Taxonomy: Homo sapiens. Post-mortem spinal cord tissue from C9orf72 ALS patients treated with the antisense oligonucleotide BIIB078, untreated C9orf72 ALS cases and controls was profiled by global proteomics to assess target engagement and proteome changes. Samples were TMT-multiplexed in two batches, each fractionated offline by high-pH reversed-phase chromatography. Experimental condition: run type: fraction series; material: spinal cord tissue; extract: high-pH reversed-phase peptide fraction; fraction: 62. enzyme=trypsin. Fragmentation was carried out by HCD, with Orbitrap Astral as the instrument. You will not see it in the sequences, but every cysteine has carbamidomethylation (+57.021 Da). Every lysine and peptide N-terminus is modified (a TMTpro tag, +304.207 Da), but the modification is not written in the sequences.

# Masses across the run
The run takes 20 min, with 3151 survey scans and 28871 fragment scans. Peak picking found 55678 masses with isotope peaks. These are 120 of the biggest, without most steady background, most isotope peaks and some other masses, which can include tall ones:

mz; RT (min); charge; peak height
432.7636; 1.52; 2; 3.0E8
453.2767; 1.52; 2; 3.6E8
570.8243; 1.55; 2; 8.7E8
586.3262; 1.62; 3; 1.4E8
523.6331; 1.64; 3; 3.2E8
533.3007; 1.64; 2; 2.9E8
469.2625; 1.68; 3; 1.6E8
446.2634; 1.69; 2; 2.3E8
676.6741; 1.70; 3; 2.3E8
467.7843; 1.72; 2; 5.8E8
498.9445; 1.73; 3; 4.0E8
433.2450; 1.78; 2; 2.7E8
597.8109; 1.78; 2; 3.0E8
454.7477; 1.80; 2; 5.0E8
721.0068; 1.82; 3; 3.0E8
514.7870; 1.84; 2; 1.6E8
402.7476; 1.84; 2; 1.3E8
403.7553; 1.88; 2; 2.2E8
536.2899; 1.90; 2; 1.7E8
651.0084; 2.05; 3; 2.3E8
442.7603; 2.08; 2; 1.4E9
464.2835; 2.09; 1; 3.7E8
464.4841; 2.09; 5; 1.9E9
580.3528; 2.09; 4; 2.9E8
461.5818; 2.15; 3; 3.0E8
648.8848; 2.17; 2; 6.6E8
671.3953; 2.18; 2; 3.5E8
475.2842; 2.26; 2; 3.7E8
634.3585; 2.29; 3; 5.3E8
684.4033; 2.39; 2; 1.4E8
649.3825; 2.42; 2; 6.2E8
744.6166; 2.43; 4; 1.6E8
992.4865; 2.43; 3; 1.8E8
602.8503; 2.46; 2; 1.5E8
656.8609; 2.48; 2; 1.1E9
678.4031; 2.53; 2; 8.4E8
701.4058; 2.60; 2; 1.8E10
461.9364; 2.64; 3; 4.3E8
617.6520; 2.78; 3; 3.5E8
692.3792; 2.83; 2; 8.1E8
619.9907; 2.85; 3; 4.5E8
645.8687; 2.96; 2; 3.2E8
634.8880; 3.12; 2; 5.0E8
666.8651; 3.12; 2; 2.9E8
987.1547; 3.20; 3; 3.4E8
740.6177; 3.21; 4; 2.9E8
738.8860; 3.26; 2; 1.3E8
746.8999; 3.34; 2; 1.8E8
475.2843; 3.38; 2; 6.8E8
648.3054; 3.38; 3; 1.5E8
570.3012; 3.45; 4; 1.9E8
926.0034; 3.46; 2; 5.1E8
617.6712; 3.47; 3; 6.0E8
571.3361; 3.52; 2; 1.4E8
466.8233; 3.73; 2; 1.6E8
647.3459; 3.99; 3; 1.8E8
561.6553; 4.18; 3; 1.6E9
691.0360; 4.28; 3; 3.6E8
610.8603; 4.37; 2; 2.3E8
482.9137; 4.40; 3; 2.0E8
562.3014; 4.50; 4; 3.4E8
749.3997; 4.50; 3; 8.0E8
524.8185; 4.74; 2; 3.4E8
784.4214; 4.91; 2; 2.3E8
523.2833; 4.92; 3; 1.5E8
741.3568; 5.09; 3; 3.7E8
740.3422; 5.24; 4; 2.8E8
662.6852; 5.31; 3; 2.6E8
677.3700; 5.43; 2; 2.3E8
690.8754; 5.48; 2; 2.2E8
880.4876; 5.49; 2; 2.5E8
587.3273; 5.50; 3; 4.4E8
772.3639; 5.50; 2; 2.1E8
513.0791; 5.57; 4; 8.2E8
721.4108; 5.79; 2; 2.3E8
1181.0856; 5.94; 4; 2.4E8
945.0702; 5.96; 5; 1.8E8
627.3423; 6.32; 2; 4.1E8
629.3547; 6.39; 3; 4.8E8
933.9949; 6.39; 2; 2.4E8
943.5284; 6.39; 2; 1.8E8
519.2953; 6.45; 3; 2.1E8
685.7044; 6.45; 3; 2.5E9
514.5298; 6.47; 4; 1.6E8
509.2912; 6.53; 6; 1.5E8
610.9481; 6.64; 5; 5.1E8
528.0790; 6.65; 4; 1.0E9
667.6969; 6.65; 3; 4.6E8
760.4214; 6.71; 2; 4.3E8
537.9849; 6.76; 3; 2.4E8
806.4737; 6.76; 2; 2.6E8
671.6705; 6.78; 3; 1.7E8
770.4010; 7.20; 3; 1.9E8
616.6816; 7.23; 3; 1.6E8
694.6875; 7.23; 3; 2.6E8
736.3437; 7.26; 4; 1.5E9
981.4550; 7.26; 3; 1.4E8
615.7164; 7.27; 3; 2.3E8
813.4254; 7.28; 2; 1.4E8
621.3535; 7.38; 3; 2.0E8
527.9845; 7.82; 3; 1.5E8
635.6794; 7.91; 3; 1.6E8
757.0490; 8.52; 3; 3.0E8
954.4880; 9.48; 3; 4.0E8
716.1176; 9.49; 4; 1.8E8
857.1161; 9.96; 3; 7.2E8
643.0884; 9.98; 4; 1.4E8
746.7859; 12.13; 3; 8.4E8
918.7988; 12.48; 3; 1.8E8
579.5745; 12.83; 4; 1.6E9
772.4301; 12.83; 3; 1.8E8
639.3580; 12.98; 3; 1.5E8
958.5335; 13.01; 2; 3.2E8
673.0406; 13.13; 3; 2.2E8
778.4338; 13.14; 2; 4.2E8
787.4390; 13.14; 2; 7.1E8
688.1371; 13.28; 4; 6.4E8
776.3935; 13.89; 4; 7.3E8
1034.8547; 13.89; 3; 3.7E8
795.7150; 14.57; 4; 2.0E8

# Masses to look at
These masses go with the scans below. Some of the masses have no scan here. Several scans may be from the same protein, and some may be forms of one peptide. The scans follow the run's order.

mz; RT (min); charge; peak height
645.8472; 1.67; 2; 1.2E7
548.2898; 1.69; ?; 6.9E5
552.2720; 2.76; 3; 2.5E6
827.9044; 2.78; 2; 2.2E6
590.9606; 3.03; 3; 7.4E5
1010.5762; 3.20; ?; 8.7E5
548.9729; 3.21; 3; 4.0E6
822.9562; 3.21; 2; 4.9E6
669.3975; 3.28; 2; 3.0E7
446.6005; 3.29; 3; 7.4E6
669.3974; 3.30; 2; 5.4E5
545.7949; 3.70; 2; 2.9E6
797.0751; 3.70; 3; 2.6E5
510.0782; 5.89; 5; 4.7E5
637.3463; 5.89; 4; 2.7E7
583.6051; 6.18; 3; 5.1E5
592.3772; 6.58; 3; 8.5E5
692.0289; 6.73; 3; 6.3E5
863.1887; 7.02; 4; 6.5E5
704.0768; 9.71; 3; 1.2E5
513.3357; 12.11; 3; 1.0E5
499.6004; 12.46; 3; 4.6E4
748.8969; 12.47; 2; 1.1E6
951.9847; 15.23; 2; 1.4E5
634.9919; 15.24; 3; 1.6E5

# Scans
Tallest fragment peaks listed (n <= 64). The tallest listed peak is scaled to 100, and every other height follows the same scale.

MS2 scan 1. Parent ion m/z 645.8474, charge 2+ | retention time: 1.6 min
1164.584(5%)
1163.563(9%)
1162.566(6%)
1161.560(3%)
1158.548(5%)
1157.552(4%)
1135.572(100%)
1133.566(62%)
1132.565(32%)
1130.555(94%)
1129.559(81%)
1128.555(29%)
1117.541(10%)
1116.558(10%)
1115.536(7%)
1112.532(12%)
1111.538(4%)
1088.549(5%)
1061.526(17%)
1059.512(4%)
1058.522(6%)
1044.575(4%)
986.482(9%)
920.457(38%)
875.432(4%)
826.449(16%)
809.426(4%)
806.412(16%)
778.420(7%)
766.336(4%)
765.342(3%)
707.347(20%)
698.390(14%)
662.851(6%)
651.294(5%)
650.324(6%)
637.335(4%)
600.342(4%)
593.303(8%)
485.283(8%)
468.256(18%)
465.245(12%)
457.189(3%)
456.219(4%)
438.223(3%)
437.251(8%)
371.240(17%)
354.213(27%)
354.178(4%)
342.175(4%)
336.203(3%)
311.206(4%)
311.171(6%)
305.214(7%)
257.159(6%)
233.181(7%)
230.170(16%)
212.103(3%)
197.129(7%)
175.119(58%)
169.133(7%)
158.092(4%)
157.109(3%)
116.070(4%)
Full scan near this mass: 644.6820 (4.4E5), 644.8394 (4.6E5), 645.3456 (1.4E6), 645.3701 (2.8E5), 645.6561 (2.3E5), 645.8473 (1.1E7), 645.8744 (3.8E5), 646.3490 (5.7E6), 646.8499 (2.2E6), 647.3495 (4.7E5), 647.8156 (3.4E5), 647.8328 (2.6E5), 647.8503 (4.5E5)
Suggested sequence: CQGGVNPVR
Reliability: very strong, 99%
Source protein: Sortilin (SORT1, Q99523)
Assigned peaks:
175.12  y1
371.24  y3
485.28  y4
698.39  y7
826.45  y8
465.25  b1
593.30  b2
650.32  b3
707.35  b4
806.41  b5
920.46  b6
157.11  y1-H2O
158.09  y1-NH3
257.16  y2-NH3
354.21  y3-NH3
468.26  y4-NH3
809.43  y8-NH3
437.25  a1
778.42  a5
637.34  p-NH3++
311.17  int(VNP)
342.18  int(QGGV)
305.21  intact tag

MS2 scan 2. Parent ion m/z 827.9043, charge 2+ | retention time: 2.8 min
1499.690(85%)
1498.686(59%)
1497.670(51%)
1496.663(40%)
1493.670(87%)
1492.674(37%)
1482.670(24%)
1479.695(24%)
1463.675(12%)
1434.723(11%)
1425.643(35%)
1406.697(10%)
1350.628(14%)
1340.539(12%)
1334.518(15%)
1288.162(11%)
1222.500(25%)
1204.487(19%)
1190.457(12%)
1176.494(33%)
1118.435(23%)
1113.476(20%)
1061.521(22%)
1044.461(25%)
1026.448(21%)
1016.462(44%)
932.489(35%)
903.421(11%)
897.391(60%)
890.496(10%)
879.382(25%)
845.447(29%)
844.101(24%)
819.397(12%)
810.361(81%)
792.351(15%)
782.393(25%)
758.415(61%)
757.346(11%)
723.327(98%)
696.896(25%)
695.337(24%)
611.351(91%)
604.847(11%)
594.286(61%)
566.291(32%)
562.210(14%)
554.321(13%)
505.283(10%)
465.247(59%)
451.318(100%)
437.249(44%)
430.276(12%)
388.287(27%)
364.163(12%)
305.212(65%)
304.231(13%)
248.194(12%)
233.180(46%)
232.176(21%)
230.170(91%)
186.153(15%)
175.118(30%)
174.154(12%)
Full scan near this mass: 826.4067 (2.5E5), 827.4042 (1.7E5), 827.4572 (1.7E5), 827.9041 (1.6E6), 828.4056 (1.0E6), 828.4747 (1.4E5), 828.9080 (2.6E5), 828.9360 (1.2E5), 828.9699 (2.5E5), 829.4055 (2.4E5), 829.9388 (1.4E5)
Suggested sequence: CEESSFCK
Reliability: very strong, 99%
Source protein: Neutral alpha-glucosidase AB (GANAB, Q14697)
Assigned peaks:
451.32  y1
611.35  y2
758.42  y3
845.45  y4
932.49  y5
1061.52  y6
465.25  b1
594.29  b2
723.33  b3
810.36  b4
897.39  b5
1044.46  b6
1204.49  b7
792.35  b4-H2O
879.38  b5-H2O
1026.45  b6-H2O
437.25  a1
566.29  a2
695.34  a3
1016.46  a6
1176.49  a7
819.40  p-NH3++
305.21  intact tag

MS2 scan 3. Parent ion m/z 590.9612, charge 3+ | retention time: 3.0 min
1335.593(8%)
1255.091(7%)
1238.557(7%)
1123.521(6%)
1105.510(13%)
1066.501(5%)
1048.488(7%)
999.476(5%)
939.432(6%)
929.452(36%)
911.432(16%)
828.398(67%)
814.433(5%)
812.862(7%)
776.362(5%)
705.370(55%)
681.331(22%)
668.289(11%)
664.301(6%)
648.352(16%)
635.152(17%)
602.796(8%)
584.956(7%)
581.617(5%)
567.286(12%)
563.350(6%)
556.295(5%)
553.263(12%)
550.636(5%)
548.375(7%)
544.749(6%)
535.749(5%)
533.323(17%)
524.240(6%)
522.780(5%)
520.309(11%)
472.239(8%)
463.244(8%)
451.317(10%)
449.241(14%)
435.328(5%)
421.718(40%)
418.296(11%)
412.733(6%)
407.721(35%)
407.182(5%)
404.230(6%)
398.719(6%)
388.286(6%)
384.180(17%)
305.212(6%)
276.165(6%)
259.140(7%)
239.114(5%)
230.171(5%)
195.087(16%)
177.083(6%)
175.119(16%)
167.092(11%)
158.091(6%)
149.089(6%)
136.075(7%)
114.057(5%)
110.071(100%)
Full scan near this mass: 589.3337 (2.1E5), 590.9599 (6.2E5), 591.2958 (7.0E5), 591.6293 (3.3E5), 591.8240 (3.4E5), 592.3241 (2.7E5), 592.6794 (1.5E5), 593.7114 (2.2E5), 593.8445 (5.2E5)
Suggested sequence: LDDGHTFNYQTR
Reliability: very strong, 99%
Source protein: Neutral alpha-glucosidase AB (GANAB, Q14697)
Assigned peaks:
175.12  y1
276.17  y2
404.23  y3
567.29  y4
681.33  y5
828.40  y6
929.45  y7
1066.50  y8
1123.52  y9
1238.56  y10
418.30  b1
533.32  b2
648.35  b3
705.37  b4
421.72  b5++
472.24  b6++
602.80  b8++
158.09  y1-NH3
259.14  y2-NH3
664.30  y5-NH3
911.43  y7-H2O
1048.49  y8-H2O
1105.51  y9-H2O
553.26  y9-H2O++
668.29  y11-H2O++
584.96  p-H2O+++
167.09  int(GH-CO)
195.09  int(GH)
239.11  int(HT)
110.07  Imm-H
136.08  Imm-Y
305.21  intact tag

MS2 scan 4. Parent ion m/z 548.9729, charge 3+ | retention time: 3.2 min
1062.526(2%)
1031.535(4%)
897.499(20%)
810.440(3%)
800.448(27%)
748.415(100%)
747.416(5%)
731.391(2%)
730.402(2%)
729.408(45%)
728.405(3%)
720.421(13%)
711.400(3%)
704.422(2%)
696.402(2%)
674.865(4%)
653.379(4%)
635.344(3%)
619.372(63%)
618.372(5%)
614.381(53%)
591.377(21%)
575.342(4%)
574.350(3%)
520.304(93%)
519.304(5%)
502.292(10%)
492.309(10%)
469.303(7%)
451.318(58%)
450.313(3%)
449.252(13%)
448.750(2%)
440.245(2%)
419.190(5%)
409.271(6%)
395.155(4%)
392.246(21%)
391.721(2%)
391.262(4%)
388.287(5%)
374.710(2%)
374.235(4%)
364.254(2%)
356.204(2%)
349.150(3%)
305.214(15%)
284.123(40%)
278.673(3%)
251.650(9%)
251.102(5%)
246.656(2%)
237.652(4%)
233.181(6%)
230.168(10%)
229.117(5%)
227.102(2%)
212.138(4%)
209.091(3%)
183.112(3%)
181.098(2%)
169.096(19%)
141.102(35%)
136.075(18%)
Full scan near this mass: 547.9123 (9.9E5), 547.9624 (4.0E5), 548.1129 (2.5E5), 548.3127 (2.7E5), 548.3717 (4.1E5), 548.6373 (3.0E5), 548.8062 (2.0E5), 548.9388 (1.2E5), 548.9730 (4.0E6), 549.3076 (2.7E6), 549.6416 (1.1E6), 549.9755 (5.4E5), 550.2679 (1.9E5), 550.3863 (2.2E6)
Suggested sequence: SQVEPADYK
Reliability: very strong, 99%
Source protein: Phosphatidylinositol transfer protein beta isoform (PITPNB, P48739)
Assigned peaks:
451.32  y1
614.38  y2
729.41  y3
800.45  y4
897.50  y5
449.25  y5++
392.25  b1
520.30  b2
619.37  b3
748.42  b4
1031.54  b7
711.40  y3-H2O
356.20  y3-H2O++
391.72  y4-H2O++
440.25  y5-H2O++
502.29  b2-H2O
730.40  b4-H2O
731.39  b4-NH3
364.25  a1
492.31  a2
591.38  a3
720.42  a4
141.10  int(PA-CO)
169.10  int(PA)
209.09  int(EP-H2O)
227.10  int(EP)
229.12  int(VE)
284.12  int(PAD)
136.08  Imm-Y
305.21  intact tag

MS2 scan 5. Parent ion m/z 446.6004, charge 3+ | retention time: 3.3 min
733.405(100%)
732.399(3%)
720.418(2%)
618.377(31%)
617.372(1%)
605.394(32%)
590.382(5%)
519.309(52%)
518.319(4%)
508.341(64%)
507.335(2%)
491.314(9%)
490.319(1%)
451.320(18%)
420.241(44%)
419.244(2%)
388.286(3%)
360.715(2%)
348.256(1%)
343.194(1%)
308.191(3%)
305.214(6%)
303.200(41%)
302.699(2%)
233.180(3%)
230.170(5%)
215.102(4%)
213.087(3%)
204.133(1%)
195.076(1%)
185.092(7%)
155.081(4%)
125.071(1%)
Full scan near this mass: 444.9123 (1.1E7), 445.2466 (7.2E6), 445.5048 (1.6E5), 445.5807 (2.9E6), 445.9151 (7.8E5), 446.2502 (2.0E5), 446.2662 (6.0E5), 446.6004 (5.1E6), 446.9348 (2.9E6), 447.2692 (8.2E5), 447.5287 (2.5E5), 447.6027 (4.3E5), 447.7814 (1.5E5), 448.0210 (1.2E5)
Suggested sequence: DVVDPGK
Reliability: strong, 95%
Source protein: Filamin-C (FLNC, Q14315)
Assigned peaks:
451.32  y1
508.34  y2
605.39  y3
303.20  y3++
720.42  y4
360.72  y4++
420.24  b1
519.31  b2
618.38  b3
733.41  b4
491.31  a2
590.38  a3
155.08  int(PG)
185.09  int(DP-CO)
213.09  int(DP)
215.10  int(VD)
305.21  intact tag

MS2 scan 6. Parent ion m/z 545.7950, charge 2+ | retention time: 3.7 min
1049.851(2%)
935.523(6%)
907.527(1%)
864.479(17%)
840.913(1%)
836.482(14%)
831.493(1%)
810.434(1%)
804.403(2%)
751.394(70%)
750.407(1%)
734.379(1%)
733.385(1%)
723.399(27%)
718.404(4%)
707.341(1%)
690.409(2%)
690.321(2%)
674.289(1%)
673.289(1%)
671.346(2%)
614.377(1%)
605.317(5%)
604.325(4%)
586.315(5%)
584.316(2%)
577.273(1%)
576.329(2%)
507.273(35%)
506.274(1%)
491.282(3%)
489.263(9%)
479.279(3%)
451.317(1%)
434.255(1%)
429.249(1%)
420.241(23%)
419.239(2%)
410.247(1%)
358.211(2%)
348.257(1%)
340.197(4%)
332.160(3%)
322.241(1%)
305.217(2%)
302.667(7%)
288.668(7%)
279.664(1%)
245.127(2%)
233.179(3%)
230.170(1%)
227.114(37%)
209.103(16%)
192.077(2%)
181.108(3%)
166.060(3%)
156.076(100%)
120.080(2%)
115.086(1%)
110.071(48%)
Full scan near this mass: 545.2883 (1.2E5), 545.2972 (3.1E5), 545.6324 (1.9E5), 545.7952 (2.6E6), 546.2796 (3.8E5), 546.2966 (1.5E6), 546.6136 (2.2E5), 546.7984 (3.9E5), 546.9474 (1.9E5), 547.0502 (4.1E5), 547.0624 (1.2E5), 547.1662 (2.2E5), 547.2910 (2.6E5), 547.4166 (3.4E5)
Suggested sequence: DSPFIAH
Reliability: very strong, 98%
Source protein: Filamin-C (FLNC, Q14315)
Assigned peaks:
156.08  y1
227.11  y2
340.20  y3
584.32  y5
671.35  y6
420.24  b1
507.27  b2
604.33  b3
751.39  b4
864.48  b5
935.52  b6
209.10  y2-H2O
489.26  b2-H2O
586.32  b3-H2O
733.39  b4-H2O
479.28  a2
576.33  a3
723.40  a4
836.48  a5
245.13  int(PF)
332.16  int(SPF)
358.21  int(PFI)
429.25  int(PFIA)
110.07  Imm-H
120.08  Imm-F
305.22  intact tag

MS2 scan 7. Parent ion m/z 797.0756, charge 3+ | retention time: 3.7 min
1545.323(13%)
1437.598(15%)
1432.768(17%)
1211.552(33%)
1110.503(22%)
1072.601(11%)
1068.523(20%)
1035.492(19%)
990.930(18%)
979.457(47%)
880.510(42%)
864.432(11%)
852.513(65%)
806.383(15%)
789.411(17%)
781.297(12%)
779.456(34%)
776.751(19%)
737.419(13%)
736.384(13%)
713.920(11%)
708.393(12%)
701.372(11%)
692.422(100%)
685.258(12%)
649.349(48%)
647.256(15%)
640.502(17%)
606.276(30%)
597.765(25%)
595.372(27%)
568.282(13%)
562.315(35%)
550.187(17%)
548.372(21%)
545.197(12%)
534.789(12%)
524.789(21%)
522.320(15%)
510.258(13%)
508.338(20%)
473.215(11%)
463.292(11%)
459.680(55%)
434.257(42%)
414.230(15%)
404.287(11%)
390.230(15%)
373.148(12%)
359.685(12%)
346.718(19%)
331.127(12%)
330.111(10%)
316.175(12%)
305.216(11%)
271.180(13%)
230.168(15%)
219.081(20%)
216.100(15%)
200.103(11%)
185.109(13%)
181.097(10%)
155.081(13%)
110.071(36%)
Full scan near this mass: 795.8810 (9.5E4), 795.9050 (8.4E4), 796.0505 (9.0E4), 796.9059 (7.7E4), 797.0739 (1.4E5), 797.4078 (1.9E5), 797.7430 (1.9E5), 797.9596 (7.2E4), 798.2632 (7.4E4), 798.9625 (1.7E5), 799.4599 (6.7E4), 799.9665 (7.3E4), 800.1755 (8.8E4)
Suggested sequence: GEASSQDMTAQVTSPSGK
Reliability: very strong, 99%
Source protein: Filamin-C (FLNC, Q14315)
Assigned peaks:
508.34  y2
595.37  y3
692.42  y4
346.72  y4++
779.46  y5
390.23  y5++
880.51  y6
562.32  b3
649.35  b4
736.38  b5
864.43  b6
979.46  b7
1110.50  b8
1211.55  b9
463.29  a2
331.13  int(SQD)
305.22  intact tag

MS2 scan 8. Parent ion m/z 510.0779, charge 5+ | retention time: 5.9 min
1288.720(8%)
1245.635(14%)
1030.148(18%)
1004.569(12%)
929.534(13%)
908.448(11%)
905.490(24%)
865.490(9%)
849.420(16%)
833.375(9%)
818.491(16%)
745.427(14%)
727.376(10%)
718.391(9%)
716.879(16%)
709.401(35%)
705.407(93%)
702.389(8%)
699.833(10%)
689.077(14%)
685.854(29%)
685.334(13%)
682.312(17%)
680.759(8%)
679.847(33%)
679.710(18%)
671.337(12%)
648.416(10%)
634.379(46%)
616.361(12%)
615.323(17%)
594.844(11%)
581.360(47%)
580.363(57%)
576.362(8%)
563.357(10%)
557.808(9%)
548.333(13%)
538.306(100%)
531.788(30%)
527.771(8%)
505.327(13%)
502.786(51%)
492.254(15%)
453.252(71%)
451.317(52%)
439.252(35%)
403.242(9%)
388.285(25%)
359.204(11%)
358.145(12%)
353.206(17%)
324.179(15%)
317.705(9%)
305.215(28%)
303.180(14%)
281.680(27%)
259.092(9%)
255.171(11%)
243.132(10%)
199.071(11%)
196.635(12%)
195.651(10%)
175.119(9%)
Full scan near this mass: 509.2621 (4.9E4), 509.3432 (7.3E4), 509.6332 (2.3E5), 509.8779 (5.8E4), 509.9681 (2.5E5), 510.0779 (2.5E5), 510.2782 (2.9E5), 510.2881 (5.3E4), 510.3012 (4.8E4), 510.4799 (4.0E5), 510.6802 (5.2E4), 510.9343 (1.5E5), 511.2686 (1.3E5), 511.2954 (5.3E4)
Suggested sequence: RDTVEVALEDKGDSTFR
Reliability: very strong, 99%
Source protein: Filamin-C (FLNC, Q14315)
Assigned peaks:
175.12  y1
682.31  y6
557.81  y7++
615.32  y8++
679.85  y9++
905.49  b5
453.25  b5++
1004.57  b6
502.79  b6++
538.31  b7++
594.84  b8++
716.88  b10++
679.71  b13+++
492.25  y4-H2O
671.34  y9-NH3++
727.38  y10-H2O++
305.22  intact tag

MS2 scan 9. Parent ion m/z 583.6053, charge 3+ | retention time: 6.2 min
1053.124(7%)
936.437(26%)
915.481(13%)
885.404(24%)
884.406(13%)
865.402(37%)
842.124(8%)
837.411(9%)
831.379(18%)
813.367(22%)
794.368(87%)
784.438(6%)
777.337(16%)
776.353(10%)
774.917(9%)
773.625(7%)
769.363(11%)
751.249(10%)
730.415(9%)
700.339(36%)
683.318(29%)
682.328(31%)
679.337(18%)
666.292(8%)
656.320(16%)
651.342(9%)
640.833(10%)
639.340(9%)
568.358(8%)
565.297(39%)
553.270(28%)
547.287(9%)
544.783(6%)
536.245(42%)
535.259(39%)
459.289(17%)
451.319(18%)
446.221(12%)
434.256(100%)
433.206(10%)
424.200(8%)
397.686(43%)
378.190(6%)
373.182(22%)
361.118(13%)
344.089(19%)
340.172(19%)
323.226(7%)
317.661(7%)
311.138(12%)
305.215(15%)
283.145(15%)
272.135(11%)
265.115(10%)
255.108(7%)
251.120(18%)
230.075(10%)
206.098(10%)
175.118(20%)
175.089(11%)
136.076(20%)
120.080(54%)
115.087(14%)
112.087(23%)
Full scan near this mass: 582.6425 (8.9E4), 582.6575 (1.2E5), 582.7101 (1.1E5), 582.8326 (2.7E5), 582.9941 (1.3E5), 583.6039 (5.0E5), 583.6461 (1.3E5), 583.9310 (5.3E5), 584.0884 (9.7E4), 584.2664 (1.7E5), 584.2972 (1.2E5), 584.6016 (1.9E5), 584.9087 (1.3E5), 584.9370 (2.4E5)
Suggested sequence: unknown

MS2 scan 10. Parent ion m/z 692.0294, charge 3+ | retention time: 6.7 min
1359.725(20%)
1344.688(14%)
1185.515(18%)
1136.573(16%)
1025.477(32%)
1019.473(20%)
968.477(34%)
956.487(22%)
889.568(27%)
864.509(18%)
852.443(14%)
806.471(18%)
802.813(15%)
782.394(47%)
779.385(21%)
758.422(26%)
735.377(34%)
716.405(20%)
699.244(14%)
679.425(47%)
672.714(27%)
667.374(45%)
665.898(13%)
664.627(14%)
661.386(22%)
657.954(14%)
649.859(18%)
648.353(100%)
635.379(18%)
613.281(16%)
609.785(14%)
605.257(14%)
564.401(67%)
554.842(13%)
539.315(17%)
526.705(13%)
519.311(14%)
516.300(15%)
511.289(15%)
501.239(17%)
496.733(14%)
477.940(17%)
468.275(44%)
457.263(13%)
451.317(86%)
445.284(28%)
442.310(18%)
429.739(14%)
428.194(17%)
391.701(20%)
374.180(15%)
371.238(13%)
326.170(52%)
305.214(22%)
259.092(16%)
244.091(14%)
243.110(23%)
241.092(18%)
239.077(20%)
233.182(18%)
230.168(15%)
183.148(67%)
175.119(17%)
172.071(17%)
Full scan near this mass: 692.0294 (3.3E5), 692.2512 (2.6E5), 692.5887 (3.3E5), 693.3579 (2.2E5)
Suggested sequence: YAQDADGCPIDIK
Reliability: very strong, 99%
Source protein: Filamin-C (FLNC, Q14315)
Assigned peaks:
451.32  y1
564.40  y2
679.43  y3
889.57  y5
445.28  y5++
468.28  b1
539.32  b2
667.37  b3
782.39  b4
968.48  b6
1025.48  b7
1185.52  b8
516.30  y6-H2O++
244.09  int(ADG)
326.17  int(PID)
428.19  int(GCPI)
305.21  intact tag

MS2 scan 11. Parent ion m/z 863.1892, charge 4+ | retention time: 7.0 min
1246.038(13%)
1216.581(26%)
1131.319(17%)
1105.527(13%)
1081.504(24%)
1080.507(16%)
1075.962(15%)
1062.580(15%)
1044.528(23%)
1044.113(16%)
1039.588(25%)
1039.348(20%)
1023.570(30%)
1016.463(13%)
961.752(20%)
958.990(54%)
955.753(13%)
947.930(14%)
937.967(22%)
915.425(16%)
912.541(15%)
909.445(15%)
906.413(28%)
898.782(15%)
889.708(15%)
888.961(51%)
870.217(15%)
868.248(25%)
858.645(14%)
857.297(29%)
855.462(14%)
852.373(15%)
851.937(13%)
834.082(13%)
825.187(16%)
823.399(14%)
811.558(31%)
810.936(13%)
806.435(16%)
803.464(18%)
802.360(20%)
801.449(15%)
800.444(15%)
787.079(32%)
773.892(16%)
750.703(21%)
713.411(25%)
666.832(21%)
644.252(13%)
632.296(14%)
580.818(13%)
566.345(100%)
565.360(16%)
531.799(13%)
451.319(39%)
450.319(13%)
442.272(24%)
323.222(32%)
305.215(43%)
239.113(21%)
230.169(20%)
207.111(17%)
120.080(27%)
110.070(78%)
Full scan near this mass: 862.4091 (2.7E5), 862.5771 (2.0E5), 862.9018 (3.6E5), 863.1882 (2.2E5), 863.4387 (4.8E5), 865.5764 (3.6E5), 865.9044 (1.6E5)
Suggested sequence: YSVLQQHAEAN(+0.98)GVDGVDALDTASHTNK
Reliability: strong, 85%
Alternatives: anything else (very weak, 15%)
Source protein: Sortilin (SORT1, Q99523)
Assigned peaks:
451.32  y1
565.36  y2
803.46  y4
1062.58  y7
531.80  y7++
1023.57  b6
580.82  b7++
773.89  b11++
851.94  b13++
909.45  b14++
937.97  b15++
1080.51  b18++
110.07  Imm-H
305.22  intact tag

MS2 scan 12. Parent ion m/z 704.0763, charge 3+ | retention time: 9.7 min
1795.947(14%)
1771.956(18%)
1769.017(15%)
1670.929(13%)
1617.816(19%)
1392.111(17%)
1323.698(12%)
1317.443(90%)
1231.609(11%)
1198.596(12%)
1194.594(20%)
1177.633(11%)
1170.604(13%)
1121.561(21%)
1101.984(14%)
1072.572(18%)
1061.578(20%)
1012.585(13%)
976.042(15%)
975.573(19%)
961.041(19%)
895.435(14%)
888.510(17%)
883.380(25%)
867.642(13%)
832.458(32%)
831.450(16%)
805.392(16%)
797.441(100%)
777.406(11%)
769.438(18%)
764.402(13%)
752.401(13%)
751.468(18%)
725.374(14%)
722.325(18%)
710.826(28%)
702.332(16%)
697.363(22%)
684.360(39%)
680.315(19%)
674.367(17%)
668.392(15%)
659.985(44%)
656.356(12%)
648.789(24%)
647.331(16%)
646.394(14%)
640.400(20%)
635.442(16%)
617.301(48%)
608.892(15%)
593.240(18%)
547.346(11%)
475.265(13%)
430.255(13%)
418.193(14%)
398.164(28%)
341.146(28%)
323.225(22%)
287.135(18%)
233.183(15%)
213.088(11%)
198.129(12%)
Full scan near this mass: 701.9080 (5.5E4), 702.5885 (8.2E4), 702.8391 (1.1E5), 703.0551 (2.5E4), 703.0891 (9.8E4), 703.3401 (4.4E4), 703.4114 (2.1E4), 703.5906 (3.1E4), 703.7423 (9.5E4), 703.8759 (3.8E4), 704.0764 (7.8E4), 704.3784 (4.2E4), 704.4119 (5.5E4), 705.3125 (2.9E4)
Suggested sequence: none found

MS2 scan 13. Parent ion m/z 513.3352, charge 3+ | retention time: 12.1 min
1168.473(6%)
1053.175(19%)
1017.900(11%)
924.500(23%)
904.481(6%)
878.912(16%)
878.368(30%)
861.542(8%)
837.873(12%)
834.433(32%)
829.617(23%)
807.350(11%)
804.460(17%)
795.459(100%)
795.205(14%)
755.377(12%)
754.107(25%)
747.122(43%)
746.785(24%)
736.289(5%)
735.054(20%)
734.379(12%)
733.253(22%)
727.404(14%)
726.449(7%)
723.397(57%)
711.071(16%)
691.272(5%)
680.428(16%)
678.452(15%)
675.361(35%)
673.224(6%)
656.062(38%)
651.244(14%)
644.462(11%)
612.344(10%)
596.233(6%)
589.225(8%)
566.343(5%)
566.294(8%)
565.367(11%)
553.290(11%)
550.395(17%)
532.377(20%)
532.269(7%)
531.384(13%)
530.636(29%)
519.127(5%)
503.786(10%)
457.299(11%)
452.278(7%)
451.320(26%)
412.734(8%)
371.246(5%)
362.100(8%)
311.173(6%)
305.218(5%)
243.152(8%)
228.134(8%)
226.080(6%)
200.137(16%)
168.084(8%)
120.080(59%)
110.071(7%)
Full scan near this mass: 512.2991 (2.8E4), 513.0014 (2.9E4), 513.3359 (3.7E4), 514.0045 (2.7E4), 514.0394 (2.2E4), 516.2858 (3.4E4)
Suggested sequence: unidentified

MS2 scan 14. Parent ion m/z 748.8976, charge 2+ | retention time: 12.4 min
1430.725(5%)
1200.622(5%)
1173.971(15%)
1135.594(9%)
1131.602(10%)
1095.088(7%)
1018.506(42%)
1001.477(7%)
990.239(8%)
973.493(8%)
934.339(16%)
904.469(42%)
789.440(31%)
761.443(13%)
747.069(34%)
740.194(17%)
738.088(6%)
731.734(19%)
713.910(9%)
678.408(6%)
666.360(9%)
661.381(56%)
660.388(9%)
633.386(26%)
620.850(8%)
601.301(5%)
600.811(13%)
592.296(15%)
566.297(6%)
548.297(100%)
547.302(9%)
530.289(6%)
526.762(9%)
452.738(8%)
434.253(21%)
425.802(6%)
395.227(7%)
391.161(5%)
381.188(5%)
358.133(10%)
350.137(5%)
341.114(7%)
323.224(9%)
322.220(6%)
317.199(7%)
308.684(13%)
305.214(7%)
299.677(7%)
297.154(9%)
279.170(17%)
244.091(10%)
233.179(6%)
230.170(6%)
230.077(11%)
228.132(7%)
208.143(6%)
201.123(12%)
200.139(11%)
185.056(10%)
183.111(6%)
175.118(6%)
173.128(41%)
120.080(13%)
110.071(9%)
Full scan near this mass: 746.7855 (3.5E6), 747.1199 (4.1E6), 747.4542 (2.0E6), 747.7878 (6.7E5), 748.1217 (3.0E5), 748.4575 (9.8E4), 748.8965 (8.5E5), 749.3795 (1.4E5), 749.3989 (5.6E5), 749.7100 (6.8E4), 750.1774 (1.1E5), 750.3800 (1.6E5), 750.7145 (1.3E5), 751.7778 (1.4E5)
Suggested sequence: ENIQDNISLF
Reliability: very strong, 99%
Source protein: Inter-alpha-trypsin inhibitor heavy chain H2 (ITIH2, P19823)
Assigned peaks:
279.17  y2
434.25  b1
548.30  b2
661.38  b3
789.44  b4
904.47  b5
1018.51  b6
1131.60  b7
530.29  b2-H2O
1001.48  b6-NH3
1200.62  b8-H2O
633.39  a3
761.44  a4
173.13  int(IS-CO)
183.11  int(IS-H2O)
200.14  int(NI-CO)
201.12  int(IS)
228.13  int(NI)
230.08  int(DN)
244.09  int(QD)
358.13  int(QDN)
120.08  Imm-F
305.21  intact tag

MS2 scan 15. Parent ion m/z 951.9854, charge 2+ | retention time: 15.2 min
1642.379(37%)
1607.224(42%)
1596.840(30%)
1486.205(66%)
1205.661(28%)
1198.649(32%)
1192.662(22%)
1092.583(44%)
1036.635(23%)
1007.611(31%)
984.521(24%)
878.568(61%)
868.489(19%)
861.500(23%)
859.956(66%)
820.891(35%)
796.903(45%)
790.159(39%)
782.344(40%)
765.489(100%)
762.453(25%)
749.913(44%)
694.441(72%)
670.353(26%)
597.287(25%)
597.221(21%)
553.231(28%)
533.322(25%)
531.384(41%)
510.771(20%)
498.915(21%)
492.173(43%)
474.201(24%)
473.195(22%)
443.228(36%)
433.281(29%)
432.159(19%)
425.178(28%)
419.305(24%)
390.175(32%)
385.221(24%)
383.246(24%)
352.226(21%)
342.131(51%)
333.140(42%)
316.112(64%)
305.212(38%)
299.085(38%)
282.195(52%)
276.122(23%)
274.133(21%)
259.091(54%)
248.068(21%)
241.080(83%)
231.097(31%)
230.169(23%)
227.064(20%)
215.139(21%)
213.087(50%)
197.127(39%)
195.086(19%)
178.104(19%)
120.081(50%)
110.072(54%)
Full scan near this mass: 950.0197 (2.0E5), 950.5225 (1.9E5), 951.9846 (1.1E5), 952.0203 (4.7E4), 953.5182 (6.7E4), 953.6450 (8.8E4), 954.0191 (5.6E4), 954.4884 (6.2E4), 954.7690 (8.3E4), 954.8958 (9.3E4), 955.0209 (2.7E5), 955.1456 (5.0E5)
Suggested sequence: LLYAIEETEGFGQE
Reliability: very strong, 99%
Source protein: NEDD4-like E3 ubiquitin-protein ligase WWP2 (WWP2, O00308)
Assigned peaks:
276.12  y2
333.14  y3
531.38  b2
694.44  b3
765.49  b4
878.57  b5
1007.61  b6
259.09  y2-NH3
316.11  y3-NH3
390.18  int(GFGQ)
120.08  Imm-F
305.21  intact tag

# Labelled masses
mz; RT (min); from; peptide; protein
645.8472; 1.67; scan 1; CQGGVNPVR; SORT1
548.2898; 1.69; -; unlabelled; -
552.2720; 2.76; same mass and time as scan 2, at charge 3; CEESSFCK; GANAB
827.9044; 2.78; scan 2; CEESSFCK; GANAB
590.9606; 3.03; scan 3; LDDGHTFNYQTR; GANAB
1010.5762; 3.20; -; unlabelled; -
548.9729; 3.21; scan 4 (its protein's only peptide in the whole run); SQVEPADYK; PITPNB (rests on one peptide)
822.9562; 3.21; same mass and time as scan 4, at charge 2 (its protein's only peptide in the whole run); SQVEPADYK; PITPNB (rests on one peptide)
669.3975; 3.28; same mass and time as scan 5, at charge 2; DVVDPGK; FLNC
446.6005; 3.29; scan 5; DVVDPGK; FLNC
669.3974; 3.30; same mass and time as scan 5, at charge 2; DVVDPGK; FLNC
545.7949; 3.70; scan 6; DSPFIAH; FLNC
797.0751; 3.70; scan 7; GEASSQDMTAQVTSPSGK; FLNC
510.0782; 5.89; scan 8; RDTVEVALEDKGDSTFR; FLNC
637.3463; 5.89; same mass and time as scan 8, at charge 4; RDTVEVALEDKGDSTFR; FLNC
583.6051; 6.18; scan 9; unlabelled; -
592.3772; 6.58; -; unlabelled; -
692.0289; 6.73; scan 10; YAQDADGCPIDIK; FLNC
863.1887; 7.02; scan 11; YSVLQQHAEAN(+0.98)GVDGVDALDTASHTNK; SORT1
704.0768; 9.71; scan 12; unlabelled; -
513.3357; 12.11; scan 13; unlabelled; -
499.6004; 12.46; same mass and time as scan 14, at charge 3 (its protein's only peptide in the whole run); ENIQDNISLF; ITIH2 (rests on one peptide)
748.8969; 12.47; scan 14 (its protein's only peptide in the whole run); ENIQDNISLF; ITIH2 (rests on one peptide)
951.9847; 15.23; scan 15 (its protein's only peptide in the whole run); LLYAIEETEGFGQE; WWP2 (rests on one peptide)
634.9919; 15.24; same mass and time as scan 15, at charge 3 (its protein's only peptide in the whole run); LLYAIEETEGFGQE; WWP2 (rests on one peptide)

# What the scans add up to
- Scans 1 and 11: 2 peptides of Sortilin (SORT1, Q99523). These scans cover residues 723-731 and 792-818 of its 831 residues.
- Scans 2 and 3: 2 peptides of Neutral alpha-glucosidase AB (GANAB, Q14697). These scans cover residues 41-48 and 846-857 of its 944 residues.
- Scans 5, 6, 7, 8 and 10: 5 peptides of Filamin-C (FLNC, Q14315). These scans cover residues 421-437, 651-657, 705-717, 1439-1445 and 2243-2260 of its 2725 residues.